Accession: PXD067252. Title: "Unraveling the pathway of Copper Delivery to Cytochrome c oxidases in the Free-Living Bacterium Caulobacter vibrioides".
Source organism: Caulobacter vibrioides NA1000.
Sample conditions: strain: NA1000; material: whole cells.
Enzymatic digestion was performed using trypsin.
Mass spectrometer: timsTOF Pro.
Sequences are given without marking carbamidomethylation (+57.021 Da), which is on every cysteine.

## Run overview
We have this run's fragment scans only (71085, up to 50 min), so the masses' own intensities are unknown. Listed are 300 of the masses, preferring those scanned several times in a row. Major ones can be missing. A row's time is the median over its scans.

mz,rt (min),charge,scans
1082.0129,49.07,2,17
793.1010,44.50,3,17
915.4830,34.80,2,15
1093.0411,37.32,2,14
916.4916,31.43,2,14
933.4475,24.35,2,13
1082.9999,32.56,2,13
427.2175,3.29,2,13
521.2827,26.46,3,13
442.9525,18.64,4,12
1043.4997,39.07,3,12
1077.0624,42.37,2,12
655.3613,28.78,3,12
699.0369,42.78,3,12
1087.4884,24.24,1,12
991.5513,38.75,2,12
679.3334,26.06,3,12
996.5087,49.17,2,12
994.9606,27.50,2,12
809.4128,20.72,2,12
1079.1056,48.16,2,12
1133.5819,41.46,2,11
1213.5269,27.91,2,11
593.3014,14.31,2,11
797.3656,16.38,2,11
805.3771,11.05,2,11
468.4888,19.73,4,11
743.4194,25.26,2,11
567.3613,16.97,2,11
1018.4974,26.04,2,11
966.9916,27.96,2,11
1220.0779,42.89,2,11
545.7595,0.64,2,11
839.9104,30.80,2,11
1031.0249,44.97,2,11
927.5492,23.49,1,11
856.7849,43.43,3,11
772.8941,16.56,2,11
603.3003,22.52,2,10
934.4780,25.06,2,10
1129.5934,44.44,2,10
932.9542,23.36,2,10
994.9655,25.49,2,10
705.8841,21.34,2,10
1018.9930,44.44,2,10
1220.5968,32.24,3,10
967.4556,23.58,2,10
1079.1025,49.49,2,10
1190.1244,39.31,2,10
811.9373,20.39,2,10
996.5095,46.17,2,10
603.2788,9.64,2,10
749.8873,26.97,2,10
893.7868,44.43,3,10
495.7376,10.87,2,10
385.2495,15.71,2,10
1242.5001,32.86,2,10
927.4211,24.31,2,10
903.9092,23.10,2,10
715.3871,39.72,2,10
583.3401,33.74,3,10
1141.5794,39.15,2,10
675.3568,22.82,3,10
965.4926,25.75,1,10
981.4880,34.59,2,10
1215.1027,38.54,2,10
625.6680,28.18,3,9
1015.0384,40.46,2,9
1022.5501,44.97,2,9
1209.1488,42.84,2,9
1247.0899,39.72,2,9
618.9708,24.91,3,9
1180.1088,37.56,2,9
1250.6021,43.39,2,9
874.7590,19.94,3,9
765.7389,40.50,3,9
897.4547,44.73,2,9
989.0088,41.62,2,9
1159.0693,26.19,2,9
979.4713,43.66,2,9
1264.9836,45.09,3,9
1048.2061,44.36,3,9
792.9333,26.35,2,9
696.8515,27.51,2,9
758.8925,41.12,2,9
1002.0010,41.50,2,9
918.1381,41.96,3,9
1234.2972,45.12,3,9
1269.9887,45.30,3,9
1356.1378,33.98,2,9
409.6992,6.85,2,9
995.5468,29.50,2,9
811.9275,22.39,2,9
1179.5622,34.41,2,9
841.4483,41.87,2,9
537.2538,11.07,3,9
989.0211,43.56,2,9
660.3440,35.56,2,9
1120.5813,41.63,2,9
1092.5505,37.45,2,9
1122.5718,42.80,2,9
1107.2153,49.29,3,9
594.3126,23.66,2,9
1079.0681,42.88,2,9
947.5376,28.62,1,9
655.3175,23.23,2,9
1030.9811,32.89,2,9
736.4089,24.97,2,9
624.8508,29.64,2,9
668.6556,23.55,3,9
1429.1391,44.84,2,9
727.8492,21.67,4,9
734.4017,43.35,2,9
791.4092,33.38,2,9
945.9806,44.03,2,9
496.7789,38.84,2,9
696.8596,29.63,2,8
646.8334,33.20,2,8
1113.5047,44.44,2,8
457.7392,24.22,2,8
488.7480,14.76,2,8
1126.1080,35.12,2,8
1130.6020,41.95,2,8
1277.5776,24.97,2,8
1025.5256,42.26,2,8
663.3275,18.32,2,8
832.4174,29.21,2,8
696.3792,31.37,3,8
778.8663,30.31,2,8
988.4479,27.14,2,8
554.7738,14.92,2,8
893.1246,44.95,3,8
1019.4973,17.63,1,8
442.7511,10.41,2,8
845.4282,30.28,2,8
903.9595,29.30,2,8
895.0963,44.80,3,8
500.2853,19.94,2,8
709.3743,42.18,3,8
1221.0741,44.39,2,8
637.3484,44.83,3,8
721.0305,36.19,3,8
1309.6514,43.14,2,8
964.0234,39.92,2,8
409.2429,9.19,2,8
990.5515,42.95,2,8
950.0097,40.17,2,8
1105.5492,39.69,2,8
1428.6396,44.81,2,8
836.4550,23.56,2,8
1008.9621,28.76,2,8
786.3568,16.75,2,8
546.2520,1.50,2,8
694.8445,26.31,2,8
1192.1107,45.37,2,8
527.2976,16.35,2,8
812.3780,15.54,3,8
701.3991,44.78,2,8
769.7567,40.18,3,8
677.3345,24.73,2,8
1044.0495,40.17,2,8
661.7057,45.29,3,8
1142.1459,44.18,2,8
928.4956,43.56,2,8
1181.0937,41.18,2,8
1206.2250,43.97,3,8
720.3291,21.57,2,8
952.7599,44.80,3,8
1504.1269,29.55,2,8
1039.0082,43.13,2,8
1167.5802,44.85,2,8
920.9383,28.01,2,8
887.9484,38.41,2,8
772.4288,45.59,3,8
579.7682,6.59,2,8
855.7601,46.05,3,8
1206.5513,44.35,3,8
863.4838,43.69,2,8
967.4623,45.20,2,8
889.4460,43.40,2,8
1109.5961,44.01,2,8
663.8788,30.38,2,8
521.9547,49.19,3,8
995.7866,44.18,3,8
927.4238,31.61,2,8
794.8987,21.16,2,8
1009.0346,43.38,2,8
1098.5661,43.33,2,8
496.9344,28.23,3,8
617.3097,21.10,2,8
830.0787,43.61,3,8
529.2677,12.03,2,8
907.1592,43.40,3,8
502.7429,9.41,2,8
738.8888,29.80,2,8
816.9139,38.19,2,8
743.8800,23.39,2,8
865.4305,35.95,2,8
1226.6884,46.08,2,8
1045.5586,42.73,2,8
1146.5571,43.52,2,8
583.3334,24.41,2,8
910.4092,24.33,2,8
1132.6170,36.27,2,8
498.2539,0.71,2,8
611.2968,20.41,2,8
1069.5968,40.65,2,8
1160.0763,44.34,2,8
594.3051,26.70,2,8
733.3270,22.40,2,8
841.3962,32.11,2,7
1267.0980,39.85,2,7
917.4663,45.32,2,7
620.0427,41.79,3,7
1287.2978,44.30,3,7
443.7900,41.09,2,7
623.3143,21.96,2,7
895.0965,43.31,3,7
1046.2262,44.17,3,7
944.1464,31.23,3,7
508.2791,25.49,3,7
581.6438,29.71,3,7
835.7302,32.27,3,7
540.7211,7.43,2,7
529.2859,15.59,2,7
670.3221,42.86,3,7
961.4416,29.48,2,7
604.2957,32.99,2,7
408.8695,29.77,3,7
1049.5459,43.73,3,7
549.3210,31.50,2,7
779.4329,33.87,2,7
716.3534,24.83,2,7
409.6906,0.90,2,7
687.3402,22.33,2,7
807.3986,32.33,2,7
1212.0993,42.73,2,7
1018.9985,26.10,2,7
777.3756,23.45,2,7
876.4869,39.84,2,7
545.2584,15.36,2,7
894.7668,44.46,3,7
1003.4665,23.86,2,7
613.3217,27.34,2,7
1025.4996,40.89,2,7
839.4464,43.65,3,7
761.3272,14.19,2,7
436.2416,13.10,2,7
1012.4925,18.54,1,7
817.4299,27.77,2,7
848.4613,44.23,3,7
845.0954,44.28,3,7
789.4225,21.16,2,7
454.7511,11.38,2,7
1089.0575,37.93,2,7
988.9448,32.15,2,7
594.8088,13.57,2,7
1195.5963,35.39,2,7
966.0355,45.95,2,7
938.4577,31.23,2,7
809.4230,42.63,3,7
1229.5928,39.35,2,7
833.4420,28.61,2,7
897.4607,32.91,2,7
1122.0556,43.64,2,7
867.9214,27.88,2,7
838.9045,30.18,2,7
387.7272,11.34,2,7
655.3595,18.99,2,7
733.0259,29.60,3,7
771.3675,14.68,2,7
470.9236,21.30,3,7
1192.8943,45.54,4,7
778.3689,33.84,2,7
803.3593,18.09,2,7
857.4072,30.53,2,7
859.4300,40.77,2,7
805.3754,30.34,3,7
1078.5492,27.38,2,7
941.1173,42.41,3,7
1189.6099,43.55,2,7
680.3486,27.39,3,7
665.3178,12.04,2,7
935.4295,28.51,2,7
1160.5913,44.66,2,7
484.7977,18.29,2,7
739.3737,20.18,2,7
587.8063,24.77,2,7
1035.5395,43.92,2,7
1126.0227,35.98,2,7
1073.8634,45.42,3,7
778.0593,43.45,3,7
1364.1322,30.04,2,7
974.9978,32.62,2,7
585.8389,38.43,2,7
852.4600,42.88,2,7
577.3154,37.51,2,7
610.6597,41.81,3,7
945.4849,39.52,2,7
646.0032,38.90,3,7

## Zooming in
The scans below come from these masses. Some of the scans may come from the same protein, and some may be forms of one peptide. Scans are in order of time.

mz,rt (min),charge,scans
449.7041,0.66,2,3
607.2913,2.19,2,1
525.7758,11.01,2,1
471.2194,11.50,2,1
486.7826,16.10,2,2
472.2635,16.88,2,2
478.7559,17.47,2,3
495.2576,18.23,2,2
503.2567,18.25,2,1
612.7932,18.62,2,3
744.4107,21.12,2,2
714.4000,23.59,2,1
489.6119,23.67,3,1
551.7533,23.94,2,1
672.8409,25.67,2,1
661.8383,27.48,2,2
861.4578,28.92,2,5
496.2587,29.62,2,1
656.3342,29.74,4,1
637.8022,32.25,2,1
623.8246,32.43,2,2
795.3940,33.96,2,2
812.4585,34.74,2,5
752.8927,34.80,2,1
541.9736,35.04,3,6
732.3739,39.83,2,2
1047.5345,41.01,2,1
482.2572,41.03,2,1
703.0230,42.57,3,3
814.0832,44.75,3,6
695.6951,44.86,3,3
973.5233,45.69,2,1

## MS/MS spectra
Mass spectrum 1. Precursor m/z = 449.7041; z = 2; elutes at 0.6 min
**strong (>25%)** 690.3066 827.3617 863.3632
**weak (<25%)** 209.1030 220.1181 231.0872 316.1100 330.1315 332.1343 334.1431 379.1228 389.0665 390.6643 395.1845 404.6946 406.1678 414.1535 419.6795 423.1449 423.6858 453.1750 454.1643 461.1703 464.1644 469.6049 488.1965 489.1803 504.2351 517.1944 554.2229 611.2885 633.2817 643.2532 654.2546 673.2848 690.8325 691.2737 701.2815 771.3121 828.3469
Assignments:
b2: 209.1030
internal DVD: 330.1315
y4: 504.2351
y6-NH3: 673.2848
y6: 690.3066
y7: 827.3617
Proposed sequence: AHDADVDR (confidence 0.55); or none of these (confidence 0.45)

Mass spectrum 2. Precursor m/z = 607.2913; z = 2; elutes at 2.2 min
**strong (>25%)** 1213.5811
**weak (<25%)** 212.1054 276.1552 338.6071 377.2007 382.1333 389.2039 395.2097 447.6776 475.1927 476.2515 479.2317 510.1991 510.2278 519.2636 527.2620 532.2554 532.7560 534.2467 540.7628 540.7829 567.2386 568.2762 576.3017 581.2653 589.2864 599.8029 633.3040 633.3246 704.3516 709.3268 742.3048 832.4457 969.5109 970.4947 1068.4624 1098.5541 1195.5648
Assignments:
y2: 276.1552
y3: 377.2007
b3: 382.1333
y9-H2O^2: 476.2515
b4: 510.2278
b10^2: 534.2467
y10-H2O^2: 540.7829
y5: 576.3017
b5: 581.2653
y6: 633.3246
y7: 704.3516
b7: 709.3268
y8: 832.4457
y9: 969.5109
y10: 1098.5541
precursor: 1213.5811
Proposed sequence: DEHKAGAQTEK (confidence 0.99)

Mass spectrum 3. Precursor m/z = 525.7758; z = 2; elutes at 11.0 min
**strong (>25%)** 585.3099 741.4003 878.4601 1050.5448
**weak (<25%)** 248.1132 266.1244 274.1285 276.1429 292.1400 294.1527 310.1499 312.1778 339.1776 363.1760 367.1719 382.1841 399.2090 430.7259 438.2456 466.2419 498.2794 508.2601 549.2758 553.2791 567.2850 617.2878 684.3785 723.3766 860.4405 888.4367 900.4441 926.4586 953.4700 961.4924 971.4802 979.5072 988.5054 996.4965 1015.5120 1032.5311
Assignments:
b3-H2O: 292.1400
b3: 310.1499
y2: 312.1778
a4: 339.1776
b4: 367.1719
y3-NH3: 382.1841
y3: 399.2090
y8-H2O^2: 430.7259
a5: 438.2456
b5: 466.2419
y4: 498.2794
y5: 585.3099
y6: 684.3785
y7: 741.4003
y8-H2O: 860.4405
y8: 878.4601
y9-H2O: 961.4924
y9: 979.5072
precursor: 1050.5448
Proposed sequence: ATHGVSVSHR (confidence 0.99)

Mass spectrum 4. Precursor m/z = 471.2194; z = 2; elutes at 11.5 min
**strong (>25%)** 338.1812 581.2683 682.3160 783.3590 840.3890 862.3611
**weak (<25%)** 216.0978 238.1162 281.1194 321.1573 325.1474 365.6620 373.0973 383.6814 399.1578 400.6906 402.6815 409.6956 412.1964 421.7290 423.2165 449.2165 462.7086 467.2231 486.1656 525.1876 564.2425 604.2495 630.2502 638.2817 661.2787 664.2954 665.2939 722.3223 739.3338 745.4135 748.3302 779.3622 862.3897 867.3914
Assignments:
internal TN: 216.0978
y2-NH3: 321.1573
y2: 338.1812
y3-H2O: 449.2165
precursor-NH3^2: 462.7086
y3: 467.2231
y4-NH3: 564.2425
y4: 581.2683
b6: 604.2495
y5-H2O: 664.2954
y5-NH3: 665.2939
y5: 682.3160
y6: 783.3590
y7: 840.3890
Proposed sequence: TGTTNEYR (confidence 0.99)

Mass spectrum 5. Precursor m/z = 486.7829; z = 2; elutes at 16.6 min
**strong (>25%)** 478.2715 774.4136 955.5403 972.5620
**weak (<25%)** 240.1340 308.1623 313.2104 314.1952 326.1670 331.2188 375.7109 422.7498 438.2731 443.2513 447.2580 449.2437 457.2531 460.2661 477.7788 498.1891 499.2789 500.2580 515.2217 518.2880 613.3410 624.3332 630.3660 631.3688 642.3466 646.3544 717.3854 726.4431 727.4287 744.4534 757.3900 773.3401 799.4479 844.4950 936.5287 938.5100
Assignments:
y2-H2O: 313.2104
y2-NH3: 314.1952
b3-NH3: 326.1670
y2: 331.2188
y7^2: 422.7498
b4-H2O: 438.2731
precursor-H2O^2: 477.7788
precursor-NH3^2: 478.2715
y4-NH3: 500.2580
y5-NH3: 613.3410
b6-H2O: 624.3332
y5: 630.3660
b6: 642.3466
y7: 844.4950
Proposed sequence: QTLIADRR (confidence 0.90)

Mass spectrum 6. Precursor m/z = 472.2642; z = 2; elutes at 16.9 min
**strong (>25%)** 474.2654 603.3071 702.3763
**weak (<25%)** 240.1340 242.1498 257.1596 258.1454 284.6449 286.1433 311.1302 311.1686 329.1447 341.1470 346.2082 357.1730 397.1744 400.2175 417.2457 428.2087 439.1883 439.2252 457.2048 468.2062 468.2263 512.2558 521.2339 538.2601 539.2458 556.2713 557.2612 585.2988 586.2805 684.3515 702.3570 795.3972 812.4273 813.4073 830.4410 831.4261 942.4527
Assignments:
b2: 242.1498
y2-H2O: 257.1596
y2-NH3: 258.1454
internal EGAA: 329.1447
y3: 346.2082
y4-NH3: 400.2175
y4: 417.2457
y5: 474.2654
y6-H2O: 585.2988
y6-NH3: 586.2805
y6: 603.3071
y7: 702.3763
y8-H2O: 812.4273
y8-NH3: 813.4073
y8: 830.4410
Proposed sequence: LQVEGAAQK (confidence 0.99)

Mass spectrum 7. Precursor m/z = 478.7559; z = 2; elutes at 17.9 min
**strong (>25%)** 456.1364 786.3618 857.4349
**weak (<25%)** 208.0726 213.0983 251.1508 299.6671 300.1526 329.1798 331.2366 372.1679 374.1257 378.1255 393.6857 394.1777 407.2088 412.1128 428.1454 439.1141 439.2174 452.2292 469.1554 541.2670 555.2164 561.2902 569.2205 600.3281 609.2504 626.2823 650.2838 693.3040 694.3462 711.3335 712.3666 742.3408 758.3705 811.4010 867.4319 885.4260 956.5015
Assignments:
y3: 331.2366
internal T[Dehydrated]NDD: 428.1454
y5: 561.2902
b6-NH3: 609.2504
b6: 626.2823
y7: 758.3705
y8: 857.4349
Proposed sequence: VVT[Dehydrated]NDDLAK (confidence 0.85); or none of these (confidence 0.15)

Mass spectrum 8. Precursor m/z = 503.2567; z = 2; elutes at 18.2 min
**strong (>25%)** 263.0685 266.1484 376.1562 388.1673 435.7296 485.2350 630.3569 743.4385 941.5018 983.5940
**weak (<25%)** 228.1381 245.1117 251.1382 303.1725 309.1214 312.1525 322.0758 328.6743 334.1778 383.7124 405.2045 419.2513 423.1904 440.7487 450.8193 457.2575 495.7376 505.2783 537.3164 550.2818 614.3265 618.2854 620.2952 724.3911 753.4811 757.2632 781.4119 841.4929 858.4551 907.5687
Assignments:
b2: 263.0685
b3-CH4SO: 312.1525
b3: 376.1562
y3: 405.2045
y4-NH3: 485.2350
y5: 630.3569
y6: 743.4385
y7: 858.4551
Proposed sequence: M[Oxidation]DLKPTER (confidence 0.90)

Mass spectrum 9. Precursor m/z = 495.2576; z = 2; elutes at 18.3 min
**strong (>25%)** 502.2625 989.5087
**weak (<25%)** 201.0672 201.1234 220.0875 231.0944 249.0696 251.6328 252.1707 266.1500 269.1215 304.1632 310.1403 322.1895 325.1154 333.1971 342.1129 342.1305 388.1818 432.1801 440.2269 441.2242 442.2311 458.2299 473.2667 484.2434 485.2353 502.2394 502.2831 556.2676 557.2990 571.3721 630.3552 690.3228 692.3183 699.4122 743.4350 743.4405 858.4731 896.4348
Against scan 8, the neutral mass is about 16.00 Da lighter. Recurring here: that scan's y5, y6 and y7.
Assignments:
y4^2: 251.6328
y2: 304.1632
y3-NH3: 388.1818
y4-H2O: 484.2434
y4-NH3: 485.2353
y4: 502.2625
y5: 630.3552
y6: 743.4405
y7: 858.4731
precursor: 989.5087
Proposed sequence: MDLKPTER (confidence 0.99)

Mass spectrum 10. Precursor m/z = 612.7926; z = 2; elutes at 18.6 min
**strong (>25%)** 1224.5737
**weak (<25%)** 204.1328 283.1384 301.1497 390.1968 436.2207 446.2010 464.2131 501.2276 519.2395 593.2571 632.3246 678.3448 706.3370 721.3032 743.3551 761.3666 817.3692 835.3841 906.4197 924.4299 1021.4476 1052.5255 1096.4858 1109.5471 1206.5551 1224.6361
Assignments: none
Proposed sequence: unassigned
A peptide near this m/z would explain some peaks: NGKYELEGEGK [z=2] - y2 204.1328, y4 390.1968, y5 519.2395, y6 632.3246, y7 761.3666, y8 924.4299, y9 1052.5255, y10 1109.5471

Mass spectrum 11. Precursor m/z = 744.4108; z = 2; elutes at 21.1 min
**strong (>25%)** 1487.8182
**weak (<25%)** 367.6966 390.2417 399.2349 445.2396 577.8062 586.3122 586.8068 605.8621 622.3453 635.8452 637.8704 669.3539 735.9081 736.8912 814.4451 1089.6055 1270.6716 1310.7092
Assignments:
b3: 399.2349
b11-NH3^2: 577.8062
b11^2: 586.3122
b12^2: 635.8452
precursor-NH3^2: 735.9081
b8: 814.4451
y11: 1089.6055
b12: 1270.6716
precursor: 1487.8182
Proposed sequence: RLEGGSTITQQVAK (confidence 0.90)

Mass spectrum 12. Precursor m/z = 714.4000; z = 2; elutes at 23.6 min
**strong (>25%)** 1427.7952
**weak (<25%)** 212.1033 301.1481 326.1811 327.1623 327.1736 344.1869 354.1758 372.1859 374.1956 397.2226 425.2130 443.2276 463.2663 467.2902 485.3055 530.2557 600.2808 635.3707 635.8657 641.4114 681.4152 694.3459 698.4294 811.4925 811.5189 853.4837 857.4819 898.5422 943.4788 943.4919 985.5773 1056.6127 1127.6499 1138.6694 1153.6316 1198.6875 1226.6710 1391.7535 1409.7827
Assignments:
b3-H2O: 212.1033
b4: 301.1481
b5-H2O: 354.1758
b5: 372.1859
b6-H2O: 425.2130
b6: 443.2276
y5: 485.3055
b7: 530.2557
y14^2: 635.3707
y6: 641.4114
y7: 698.4294
y8: 811.5189
y9: 898.5422
b11: 943.4919
y10: 985.5773
y11: 1056.6127
y12: 1127.6499
b13: 1153.6316
y13: 1198.6875
precursor: 1427.7952
Proposed sequence: GTAAAASSLGRPLAGK (confidence 0.99)

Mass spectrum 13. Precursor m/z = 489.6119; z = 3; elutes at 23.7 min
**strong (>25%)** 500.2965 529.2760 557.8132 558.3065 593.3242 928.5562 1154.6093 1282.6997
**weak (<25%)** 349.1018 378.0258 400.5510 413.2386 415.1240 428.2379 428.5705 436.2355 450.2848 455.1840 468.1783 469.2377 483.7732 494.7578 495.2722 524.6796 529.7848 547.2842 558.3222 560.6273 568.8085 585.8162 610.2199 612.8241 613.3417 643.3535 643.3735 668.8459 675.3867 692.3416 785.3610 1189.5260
Assignments:
y12^3: 428.2379
y12^3 M+1: 428.5705
b9-H2O^2: 436.2355
y3: 450.2848
y9^2: 500.2965
y10^2: 557.8132
y11^2: 593.3242
y6: 675.3867
y8: 928.5562
y12: 1282.6997
Proposed sequence: ALPADAPRPGAFRK (confidence 0.99)

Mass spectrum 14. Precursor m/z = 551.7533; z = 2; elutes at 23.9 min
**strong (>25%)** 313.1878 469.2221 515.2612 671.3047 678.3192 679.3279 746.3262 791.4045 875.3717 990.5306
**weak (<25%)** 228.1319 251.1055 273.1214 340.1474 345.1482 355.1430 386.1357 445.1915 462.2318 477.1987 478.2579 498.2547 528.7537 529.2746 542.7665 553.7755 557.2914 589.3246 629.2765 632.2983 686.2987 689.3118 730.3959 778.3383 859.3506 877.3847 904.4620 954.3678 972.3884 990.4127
Assignments:
b2: 228.1319
b3-NH3: 340.1474
y3: 469.2221
y4: 632.2983
y5: 689.3118
y6: 746.3262
y7: 875.3717
y8-NH3: 972.3884
Proposed sequence: LNEGGYYMR (confidence 0.99)

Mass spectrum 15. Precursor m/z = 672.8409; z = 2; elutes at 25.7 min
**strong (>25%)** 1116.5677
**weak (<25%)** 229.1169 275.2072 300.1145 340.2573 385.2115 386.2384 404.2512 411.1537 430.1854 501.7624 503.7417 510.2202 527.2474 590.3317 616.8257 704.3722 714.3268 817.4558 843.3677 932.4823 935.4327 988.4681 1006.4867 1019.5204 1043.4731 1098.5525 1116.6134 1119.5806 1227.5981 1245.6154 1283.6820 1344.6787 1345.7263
Assignments:
b2: 229.1169
y2: 275.2072
y3-H2O: 386.2384
y3: 404.2512
b5-H2O: 510.2202
internal PSDLN: 527.2474
y4: 590.3317
y5: 704.3722
y6: 817.4558
y7: 932.4823
y8: 1019.5204
y9-H2O: 1098.5525
y9: 1116.5677
y10-H2O: 1227.5981
y10: 1245.6154
precursor: 1344.6787
Proposed sequence: VEPSDLNWEKK (confidence 0.99)

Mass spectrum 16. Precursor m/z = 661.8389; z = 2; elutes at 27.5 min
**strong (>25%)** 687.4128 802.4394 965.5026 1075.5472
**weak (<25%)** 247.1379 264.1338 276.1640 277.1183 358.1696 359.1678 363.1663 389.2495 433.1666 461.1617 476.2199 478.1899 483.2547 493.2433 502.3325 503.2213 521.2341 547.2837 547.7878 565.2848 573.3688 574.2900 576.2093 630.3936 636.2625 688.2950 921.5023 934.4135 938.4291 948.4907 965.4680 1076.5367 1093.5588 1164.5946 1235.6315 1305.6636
Assignments:
y2: 276.1640
b4: 358.1696
internal AQY: 363.1663
y3: 389.2495
internal AQYD: 478.1899
y9^2: 483.2547
y4: 502.3325
b5-H2O: 503.2213
b5: 521.2341
y10^2: 547.2837
y10^2 M+1: 547.7878
y5: 573.3688
y11-NH3^2: 574.2900
y6: 630.3936
b6: 636.2625
y7: 687.4128
y8: 802.4394
y9: 965.5026
y10-H2O: 1075.5472
y10-NH3: 1076.5367
y10: 1093.5588
y11: 1164.5946
y12: 1235.6315
Proposed sequence: SAAQYDGGALITR (confidence 0.99)

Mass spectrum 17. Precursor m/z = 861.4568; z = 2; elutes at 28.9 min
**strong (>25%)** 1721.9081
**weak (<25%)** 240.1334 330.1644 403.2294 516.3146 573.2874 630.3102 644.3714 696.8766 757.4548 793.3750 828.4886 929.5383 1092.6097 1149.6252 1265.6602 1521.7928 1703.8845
Assignments:
b3: 330.1644
y5: 403.2294
y6: 516.3146
b5: 573.2874
b6: 630.3102
y7: 644.3714
y14^2: 696.8766
y8: 757.4548
b7: 793.3750
y9: 828.4886
y10: 929.5383
y11: 1092.6097
y12: 1149.6252
y15: 1521.7928
precursor: 1721.9081
Proposed sequence: TVEKDGYTALQLGAGAK (confidence 0.99)

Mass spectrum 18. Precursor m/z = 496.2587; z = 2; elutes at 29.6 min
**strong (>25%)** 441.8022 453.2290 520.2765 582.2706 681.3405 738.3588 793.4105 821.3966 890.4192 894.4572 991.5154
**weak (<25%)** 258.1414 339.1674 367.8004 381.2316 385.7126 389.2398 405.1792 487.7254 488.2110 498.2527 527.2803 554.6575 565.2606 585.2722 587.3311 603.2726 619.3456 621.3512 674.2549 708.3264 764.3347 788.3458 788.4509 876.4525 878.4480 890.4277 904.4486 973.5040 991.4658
Assignments:
y2-H2O: 258.1414
y3: 389.2398
b6-H2O: 585.2722
b6: 603.2726
y6: 708.3264
y7: 821.3966
precursor: 991.5154
Proposed sequence: VALM[Oxidation]DGLEK (confidence 0.90)

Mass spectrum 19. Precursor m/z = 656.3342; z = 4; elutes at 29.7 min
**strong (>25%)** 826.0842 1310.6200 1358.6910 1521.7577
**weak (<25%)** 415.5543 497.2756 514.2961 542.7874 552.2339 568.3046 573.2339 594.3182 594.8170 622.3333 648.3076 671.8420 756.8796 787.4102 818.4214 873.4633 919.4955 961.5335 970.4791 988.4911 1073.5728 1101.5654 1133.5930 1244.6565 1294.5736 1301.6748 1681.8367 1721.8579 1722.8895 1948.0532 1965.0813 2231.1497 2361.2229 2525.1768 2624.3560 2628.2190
Assignments:
y11^3: 415.5543
y4-NH3: 497.2756
y4: 514.2961
y10^2: 594.3182
y10^2 M+1: 594.8170
b5: 648.3076
y22^3: 787.4102
y8: 961.5335
b9-H2O: 970.4791
b9: 988.4911
a10: 1073.5728
b10: 1101.5654
y11: 1244.6565
y12: 1301.6748
y13: 1358.6910
y14: 1521.7577
y16: 1721.8579
Proposed sequence: FDQTRPGVSLYGGGPEGRPHPEIR (confidence 0.90)

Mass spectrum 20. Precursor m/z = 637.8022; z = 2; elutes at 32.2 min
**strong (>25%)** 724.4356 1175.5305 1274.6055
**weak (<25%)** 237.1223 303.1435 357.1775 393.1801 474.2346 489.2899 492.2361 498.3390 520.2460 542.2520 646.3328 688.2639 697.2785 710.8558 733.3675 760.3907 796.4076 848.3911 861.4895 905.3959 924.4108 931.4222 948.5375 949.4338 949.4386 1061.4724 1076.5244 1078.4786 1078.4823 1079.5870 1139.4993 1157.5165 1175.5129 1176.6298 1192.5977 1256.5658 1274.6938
Assignments: none
Proposed sequence: no peptide assigned
A peptide near this m/z would explain some peaks: TYGAVEVDESHPEPLIR [z=3] - b4 393.1801, y4 498.3390, y6 724.4356, y7 861.4895, y10 1192.5977

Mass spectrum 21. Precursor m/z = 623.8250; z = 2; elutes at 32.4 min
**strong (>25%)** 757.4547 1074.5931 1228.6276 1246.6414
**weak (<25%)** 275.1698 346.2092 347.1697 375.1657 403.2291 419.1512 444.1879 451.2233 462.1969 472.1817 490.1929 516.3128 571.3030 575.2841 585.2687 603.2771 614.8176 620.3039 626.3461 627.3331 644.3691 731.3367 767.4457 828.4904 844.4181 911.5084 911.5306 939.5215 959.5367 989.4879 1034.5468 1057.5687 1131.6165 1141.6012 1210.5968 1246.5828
Against scan 17, the neutral mass is about 475.26 Da lighter. The peaks in common include scan 17's y5, y6, y7, y8 and y9.
Assignments:
y3: 275.1698
y4: 346.2092
internal GYT[Dehydrated]A: 375.1657
y5: 403.2291
b4: 419.1512
a5: 462.1969
b5-H2O: 472.1817
b5: 490.1929
y6: 516.3128
a6: 575.2841
b6-H2O: 585.2687
b6: 603.2771
precursor-H2O^2: 614.8176
y7: 644.3691
b7: 731.3367
y8: 757.4547
y9: 828.4904
b8: 844.4181
y10: 911.5306
y11-NH3: 1057.5687
y11: 1074.5931
y12: 1131.6165
precursor: 1246.6414
Proposed sequence: DGYT[Dehydrated]ALQLGAGAK (confidence 0.85); or none of these (confidence 0.15)

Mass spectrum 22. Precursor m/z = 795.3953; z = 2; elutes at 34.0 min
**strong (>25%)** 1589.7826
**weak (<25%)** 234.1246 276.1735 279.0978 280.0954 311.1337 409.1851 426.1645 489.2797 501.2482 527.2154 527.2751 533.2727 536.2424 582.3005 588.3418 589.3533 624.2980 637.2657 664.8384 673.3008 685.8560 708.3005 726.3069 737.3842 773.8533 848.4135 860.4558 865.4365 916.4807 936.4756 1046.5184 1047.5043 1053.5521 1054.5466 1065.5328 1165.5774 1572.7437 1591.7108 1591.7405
Assignments:
a2: 234.1246
b3: 409.1851
y5: 489.2797
y11^2: 527.2751
y12-H2O^2: 582.3005
y6: 588.3418
y13^2: 664.8384
y10: 916.4807
y11: 1053.5521
precursor: 1589.7826
Proposed sequence: NFFQHGGVDVGGLSR (confidence 0.90)
Likely also present: YDFTQAQIDAYGAK [z=2] - b2 279.0978, b3 426.1645, b4 527.2154, y6 624.2980, b6 726.3069, y7 737.3842, y8 865.4365, y9 936.4756, y11 1165.5774

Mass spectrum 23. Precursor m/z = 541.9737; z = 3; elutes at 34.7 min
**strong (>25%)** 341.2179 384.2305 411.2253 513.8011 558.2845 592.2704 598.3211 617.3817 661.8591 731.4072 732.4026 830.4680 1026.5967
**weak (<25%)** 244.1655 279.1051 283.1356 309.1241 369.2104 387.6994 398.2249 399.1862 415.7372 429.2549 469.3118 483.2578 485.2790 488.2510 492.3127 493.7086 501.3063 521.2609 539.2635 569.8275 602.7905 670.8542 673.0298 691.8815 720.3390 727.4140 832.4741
Assignments:
y2: 244.1655
y3: 341.2179
internal PVVD: 411.2253
y7^2: 415.7372
y4: 469.3118
internal DFKP: 488.2510
y9^2: 513.8011
b6: 598.3211
y12-H2O^2: 661.8591
y6: 731.4072
y7: 830.4680
y9: 1026.5967
Proposed sequence: VALEGQPVVDFKPPK (confidence 0.99)

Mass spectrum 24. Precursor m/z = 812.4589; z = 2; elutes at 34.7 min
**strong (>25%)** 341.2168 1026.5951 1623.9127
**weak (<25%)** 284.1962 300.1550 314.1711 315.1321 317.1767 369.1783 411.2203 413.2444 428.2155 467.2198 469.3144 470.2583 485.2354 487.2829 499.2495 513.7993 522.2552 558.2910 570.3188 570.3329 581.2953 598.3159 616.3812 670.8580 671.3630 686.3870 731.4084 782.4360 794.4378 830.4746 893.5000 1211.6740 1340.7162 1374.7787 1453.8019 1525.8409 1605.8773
Same neutral mass as scan 23, at another charge and at about the same time. The peaks in common include scan 23's b6, y3, y4, y6, y7, y9 and y9^2.
Assignments:
b3: 284.1962
internal LEG: 300.1550
internal ALE: 314.1711
y3: 341.2168
internal PVVD: 411.2203
b4: 413.2444
internal LEGQ: 428.2155
y4: 469.3144
b5: 470.2583
y9^2: 513.7993
internal PVVDF: 558.2910
a6: 570.3188
b6-NH3: 581.2953
b6: 598.3159
y5: 616.3812
y12^2: 670.8580
y12^2 M+1: 671.3630
internal PVVDFK: 686.3870
y6: 731.4084
b8: 794.4378
y7: 830.4746
b9: 893.5000
y9: 1026.5951
y11: 1211.6740
y12: 1340.7162
y13: 1453.8019
precursor: 1623.9127
Proposed sequence: VALEGQPVVDFKPPK (confidence 0.99)

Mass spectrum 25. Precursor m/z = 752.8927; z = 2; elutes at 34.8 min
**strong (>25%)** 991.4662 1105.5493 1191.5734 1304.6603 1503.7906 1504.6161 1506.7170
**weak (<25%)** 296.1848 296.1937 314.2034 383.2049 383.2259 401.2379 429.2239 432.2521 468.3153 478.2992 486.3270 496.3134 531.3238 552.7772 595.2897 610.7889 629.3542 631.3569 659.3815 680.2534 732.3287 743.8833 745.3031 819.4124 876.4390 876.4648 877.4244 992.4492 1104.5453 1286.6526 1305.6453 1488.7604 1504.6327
Assignments:
b3-H2O: 296.1937
b3: 314.2034
b4-H2O: 383.2259
b4: 401.2379
y4: 432.2521
b5-H2O: 496.3134
y5: 531.3238
y10^2: 552.7772
b6: 629.3542
y6: 659.3815
precursor-H2O^2: 743.8833
y7: 819.4124
y8: 876.4390
y9: 991.4662
y10: 1104.5453
y10 M+1: 1105.5493
y11: 1191.5734
y12-H2O: 1286.6526
y12: 1304.6603
Proposed sequence: TVLSLDGCQVTGVR (confidence 0.99)

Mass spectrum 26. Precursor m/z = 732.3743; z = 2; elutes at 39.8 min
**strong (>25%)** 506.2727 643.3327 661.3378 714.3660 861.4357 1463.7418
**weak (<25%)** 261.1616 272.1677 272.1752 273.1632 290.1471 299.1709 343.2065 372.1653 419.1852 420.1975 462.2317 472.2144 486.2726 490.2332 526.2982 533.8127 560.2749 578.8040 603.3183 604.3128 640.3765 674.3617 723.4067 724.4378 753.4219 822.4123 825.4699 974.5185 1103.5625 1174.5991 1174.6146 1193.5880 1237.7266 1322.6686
Assignments:
internal LF: 261.1616
y2: 272.1752
b3: 290.1471
y3: 343.2065
internal AHY: 372.1653
a5: 462.2317
b5-H2O: 472.2144
b5: 490.2332
y4: 506.2727
y10-H2O^2: 578.8040
b6: 603.3183
y5: 643.3327
y11^2: 661.3378
y6: 714.3660
y7: 861.4357
y8: 974.5185
y9: 1103.5625
y10: 1174.5991
precursor: 1463.7418
Proposed sequence: AAFAELFAHYAPR (confidence 0.99)

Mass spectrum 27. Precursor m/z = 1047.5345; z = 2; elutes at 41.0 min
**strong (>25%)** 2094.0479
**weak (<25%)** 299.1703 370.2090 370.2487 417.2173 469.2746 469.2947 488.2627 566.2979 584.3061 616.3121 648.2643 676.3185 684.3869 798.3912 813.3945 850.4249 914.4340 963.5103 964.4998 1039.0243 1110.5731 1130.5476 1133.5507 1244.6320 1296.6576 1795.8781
Assignments:
b4: 299.1703
y3: 417.2173
b6: 469.2746
y4: 488.2627
b7-H2O: 566.2979
b7: 584.3061
y5: 616.3121
internal PHQANQ: 676.3185
b9: 798.3912
y13^2: 813.3945
y7: 850.4249
y8: 963.5103
precursor-NH3^2: 1039.0243
y9: 1110.5731
b12: 1244.6320
y10: 1296.6576
y15: 1795.8781
precursor: 2094.0479
Proposed sequence: AGVAVADVDWFIPHQANQR (confidence 0.99)

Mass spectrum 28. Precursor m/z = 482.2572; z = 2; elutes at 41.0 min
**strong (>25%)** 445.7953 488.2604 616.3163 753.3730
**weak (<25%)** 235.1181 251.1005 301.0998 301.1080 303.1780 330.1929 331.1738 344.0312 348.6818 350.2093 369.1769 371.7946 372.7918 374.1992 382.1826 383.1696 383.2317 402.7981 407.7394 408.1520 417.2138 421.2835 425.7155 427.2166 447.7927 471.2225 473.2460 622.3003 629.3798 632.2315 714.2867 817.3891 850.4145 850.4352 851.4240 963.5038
Against scan 27, the neutral mass is about 1130.55 Da lighter. Recurring here: scan 27's y3, y4, y5 and y7.
Assignments:
internal PH: 235.1181
y2: 303.1780
b3-H2O: 330.1929
b6^2: 331.1738
y3: 417.2138
y7^2: 425.7155
y4-NH3: 471.2225
precursor-H2O^2: 473.2460
y4: 488.2604
y5: 616.3163
y6: 753.3730
y7: 850.4352
Proposed sequence: IPHQANQR (confidence 0.99)

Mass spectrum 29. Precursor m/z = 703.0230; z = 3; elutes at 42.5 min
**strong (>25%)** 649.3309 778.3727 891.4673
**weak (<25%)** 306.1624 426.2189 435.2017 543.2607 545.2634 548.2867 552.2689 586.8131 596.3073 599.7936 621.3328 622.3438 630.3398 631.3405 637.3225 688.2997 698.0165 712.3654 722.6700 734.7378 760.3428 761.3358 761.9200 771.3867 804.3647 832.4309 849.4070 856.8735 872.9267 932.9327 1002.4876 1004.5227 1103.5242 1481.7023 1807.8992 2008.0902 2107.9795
Assignments:
y2: 306.1624
y3: 435.2017
b10-H2O^2: 543.2607
y4: 548.2867
b10^2: 552.2689
b11-H2O^2: 599.7936
y11-H2O^2: 621.3328
y11^2: 630.3398
y5: 649.3309
y6-NH3: 761.3358
b14-H2O^2: 771.3867
y6: 778.3727
y7: 891.4673
b9: 1002.4876
b10: 1103.5242
y16: 1807.8992
Proposed sequence: LWPHGQEPGTLLETLEMR (confidence 0.99)

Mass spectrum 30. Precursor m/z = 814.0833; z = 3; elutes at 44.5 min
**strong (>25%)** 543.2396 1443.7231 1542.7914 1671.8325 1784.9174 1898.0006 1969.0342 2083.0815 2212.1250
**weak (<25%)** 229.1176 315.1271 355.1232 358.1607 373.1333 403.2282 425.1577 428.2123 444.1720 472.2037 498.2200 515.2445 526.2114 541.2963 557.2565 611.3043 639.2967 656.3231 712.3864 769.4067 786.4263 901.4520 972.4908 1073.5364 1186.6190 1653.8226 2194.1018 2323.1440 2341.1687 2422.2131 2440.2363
Assignments:
b2: 229.1176
internal ENA: 315.1271
internal EEN-H2O: 355.1232
b3: 358.1607
internal EEN: 373.1333
y4: 403.2282
internal ENAL: 428.2123
internal EENA: 444.1720
b4: 472.2037
a5: 515.2445
b5-NH3: 526.2114
b5: 543.2396
b6-NH3: 639.2967
b6: 656.3231
b7: 769.4067
y7: 786.4263
y8: 901.4520
y9: 972.4908
y10: 1073.5364
y11: 1186.6190
y14: 1443.7231
y15: 1542.7914
y16-H2O: 1653.8226
y16: 1671.8325
y17: 1784.9174
y18: 1898.0006
y19: 1969.0342
y20: 2083.0815
y21-H2O: 2194.1018
y21: 2212.1250
y22-H2O: 2323.1440
y22: 2341.1687
precursor: 2440.2363
Proposed sequence: VEENALIEVGAELTADHFVAGQK (confidence 0.99)

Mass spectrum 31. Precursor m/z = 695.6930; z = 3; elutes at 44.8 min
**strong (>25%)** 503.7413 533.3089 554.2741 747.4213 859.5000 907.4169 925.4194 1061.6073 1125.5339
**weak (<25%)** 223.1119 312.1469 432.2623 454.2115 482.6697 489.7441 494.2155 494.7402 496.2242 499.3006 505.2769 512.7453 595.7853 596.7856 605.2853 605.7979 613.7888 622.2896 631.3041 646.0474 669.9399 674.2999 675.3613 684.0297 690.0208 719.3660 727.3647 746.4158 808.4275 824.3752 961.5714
Assignments:
y3: 432.2623
b9-H2O^2: 454.2115
b10-H2O^2: 503.7413
b10^2: 512.7453
y4: 533.3089
b11-H2O^2: 554.2741
b12-NH3^2: 605.2853
b12^2: 613.7888
precursor-NH3^3: 690.0208
b14^2: 727.3647
y6: 746.4158
b8: 824.3752
y7: 859.5000
b9-H2O: 907.4169
b9: 925.4194
y9: 1061.6073
b11: 1125.5339
Proposed sequence: MAGHLGQETVTTLNVTVWK (confidence 0.90)

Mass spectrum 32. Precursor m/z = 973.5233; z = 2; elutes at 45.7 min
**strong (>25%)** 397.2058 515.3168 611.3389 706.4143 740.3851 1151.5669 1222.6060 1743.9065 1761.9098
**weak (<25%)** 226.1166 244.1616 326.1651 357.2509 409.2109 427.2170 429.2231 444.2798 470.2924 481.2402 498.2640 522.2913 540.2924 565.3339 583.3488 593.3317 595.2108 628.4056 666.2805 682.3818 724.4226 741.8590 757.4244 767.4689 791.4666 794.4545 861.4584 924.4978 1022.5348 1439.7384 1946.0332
Assignments:
y2: 244.1616
y3: 357.2509
b4: 397.2058
internal PDLT: 427.2170
y4: 444.2798
y5: 515.3168
b6-H2O: 593.3317
b6: 611.3389
y6: 628.4056
b7-H2O: 706.4143
b7: 724.4226
y7: 791.4666
b9: 924.4978
y9: 1022.5348
y10: 1151.5669
y11: 1222.6060
y16-H2O: 1743.9065
y16: 1761.9098
precursor: 1946.0332
Proposed sequence: ALPDLTLAECAYLASLPK (confidence 0.99)

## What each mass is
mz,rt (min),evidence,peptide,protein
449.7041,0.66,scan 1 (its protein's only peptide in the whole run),AHDADVDR (uncertain),"Uncharacterized protein (Q9A8V6), if the peptide is right (rests on one peptide)"
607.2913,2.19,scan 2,DEHKAGAQTEK,Conserved hypothetical membrane protein (A0A0H3CD27)
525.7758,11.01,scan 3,ATHGVSVSHR,rplC
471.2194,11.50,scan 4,TGTTNEYR,pbpY
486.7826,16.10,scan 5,QTLIADRR,Acyl-CoA thioesterase II (A0A0H3C8E4)
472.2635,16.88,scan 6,LQVEGAAQK,CC_0938
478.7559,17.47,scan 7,VVT[Dehydrated]NDDLAK,fabH
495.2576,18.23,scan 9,MDLKPTER,pbpY
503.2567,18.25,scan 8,M[Oxidation]DLKPTER,pbpY
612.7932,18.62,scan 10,unlabelled,-
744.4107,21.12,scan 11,RLEGGSTITQQVAK,pbpY
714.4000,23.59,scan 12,GTAAAASSLGRPLAGK,pbpY
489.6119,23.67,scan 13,ALPADAPRPGAFRK,rplC
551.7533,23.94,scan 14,LNEGGYYMR,pbpY
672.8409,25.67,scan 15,VEPSDLNWEKK,pbpY
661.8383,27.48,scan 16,SAAQYDGGALITR,RNA polymerase sigma factor (A0A0H3C7K2)
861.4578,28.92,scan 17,TVEKDGYTALQLGAGAK,rplC
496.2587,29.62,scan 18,VALM[Oxidation]DGLEK,pbpY
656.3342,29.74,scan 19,FDQTRPGVSLYGGGPEGRPHPEIR,alr
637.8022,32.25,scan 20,unlabelled,-
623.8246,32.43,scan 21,DGYT[Dehydrated]ALQLGAGAK,rplC
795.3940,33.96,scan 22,NFFQHGGVDVGGLSR,pbpY
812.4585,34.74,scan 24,VALEGQPVVDFKPPK,pbpY
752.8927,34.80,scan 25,TVLSLDGCQVTGVR,rplC
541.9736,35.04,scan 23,VALEGQPVVDFKPPK,pbpY
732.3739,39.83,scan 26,AAFAELFAHYAPR,RNA polymerase sigma factor (A0A0H3C7K2)
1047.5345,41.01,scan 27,AGVAVADVDWFIPHQANQR,fabH
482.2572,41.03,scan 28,IPHQANQR,fabH
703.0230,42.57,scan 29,LWPHGQEPGTLLETLEMR,Acyl-CoA thioesterase II (A0A0H3C8E4)
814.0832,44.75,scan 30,VEENALIEVGAELTADHFVAGQK,rplC
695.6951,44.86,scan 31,MAGHLGQETVTTLNVTVWK,rplC
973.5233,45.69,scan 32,ALPDLTLAECAYLASLPK,pbpY

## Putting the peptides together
- Scans 3, 13, 17, 21, 25, 30 and 31: 7 peptides of Large ribosomal subunit protein uL3 (rplC, Q9A8V3). These scans cover residues 31-61, 90-112, 138-147, 167-185 and 216-229 of its 255 residues.
- Scans 4, 8, 9, 11, 12, 14, 15, 18, 22, 23, 24 and 32: 10 peptides of Penicillin-binding protein 1A (pbpY, A0A0H3C958). These scans cover residues 1-8, 95-109, 123-136, 196-213, 290-298, 311-319, 333-343, 643-666 and 711-725 of its 789 residues.
- Scans 5 and 29: 2 peptides of Acyl-CoA thioesterase II (CCNA_01877, A0A0H3C8E4). These scans cover residues 30-37 and 148-165 of its 286 residues.
- Scans 7, 27 and 28: 3 peptides of Beta-ketoacyl-[acyl-carrier-protein] synthase III (fabH, Q9A8I4). These scans cover residues 16-24 and 236-254 of its 322 residues.
- Scans 16 and 26: 2 peptides of RNA polymerase sigma factor (CCNA_00685, A0A0H3C7K2). These scans cover residues 20-32 and 40-52 of its 205 residues.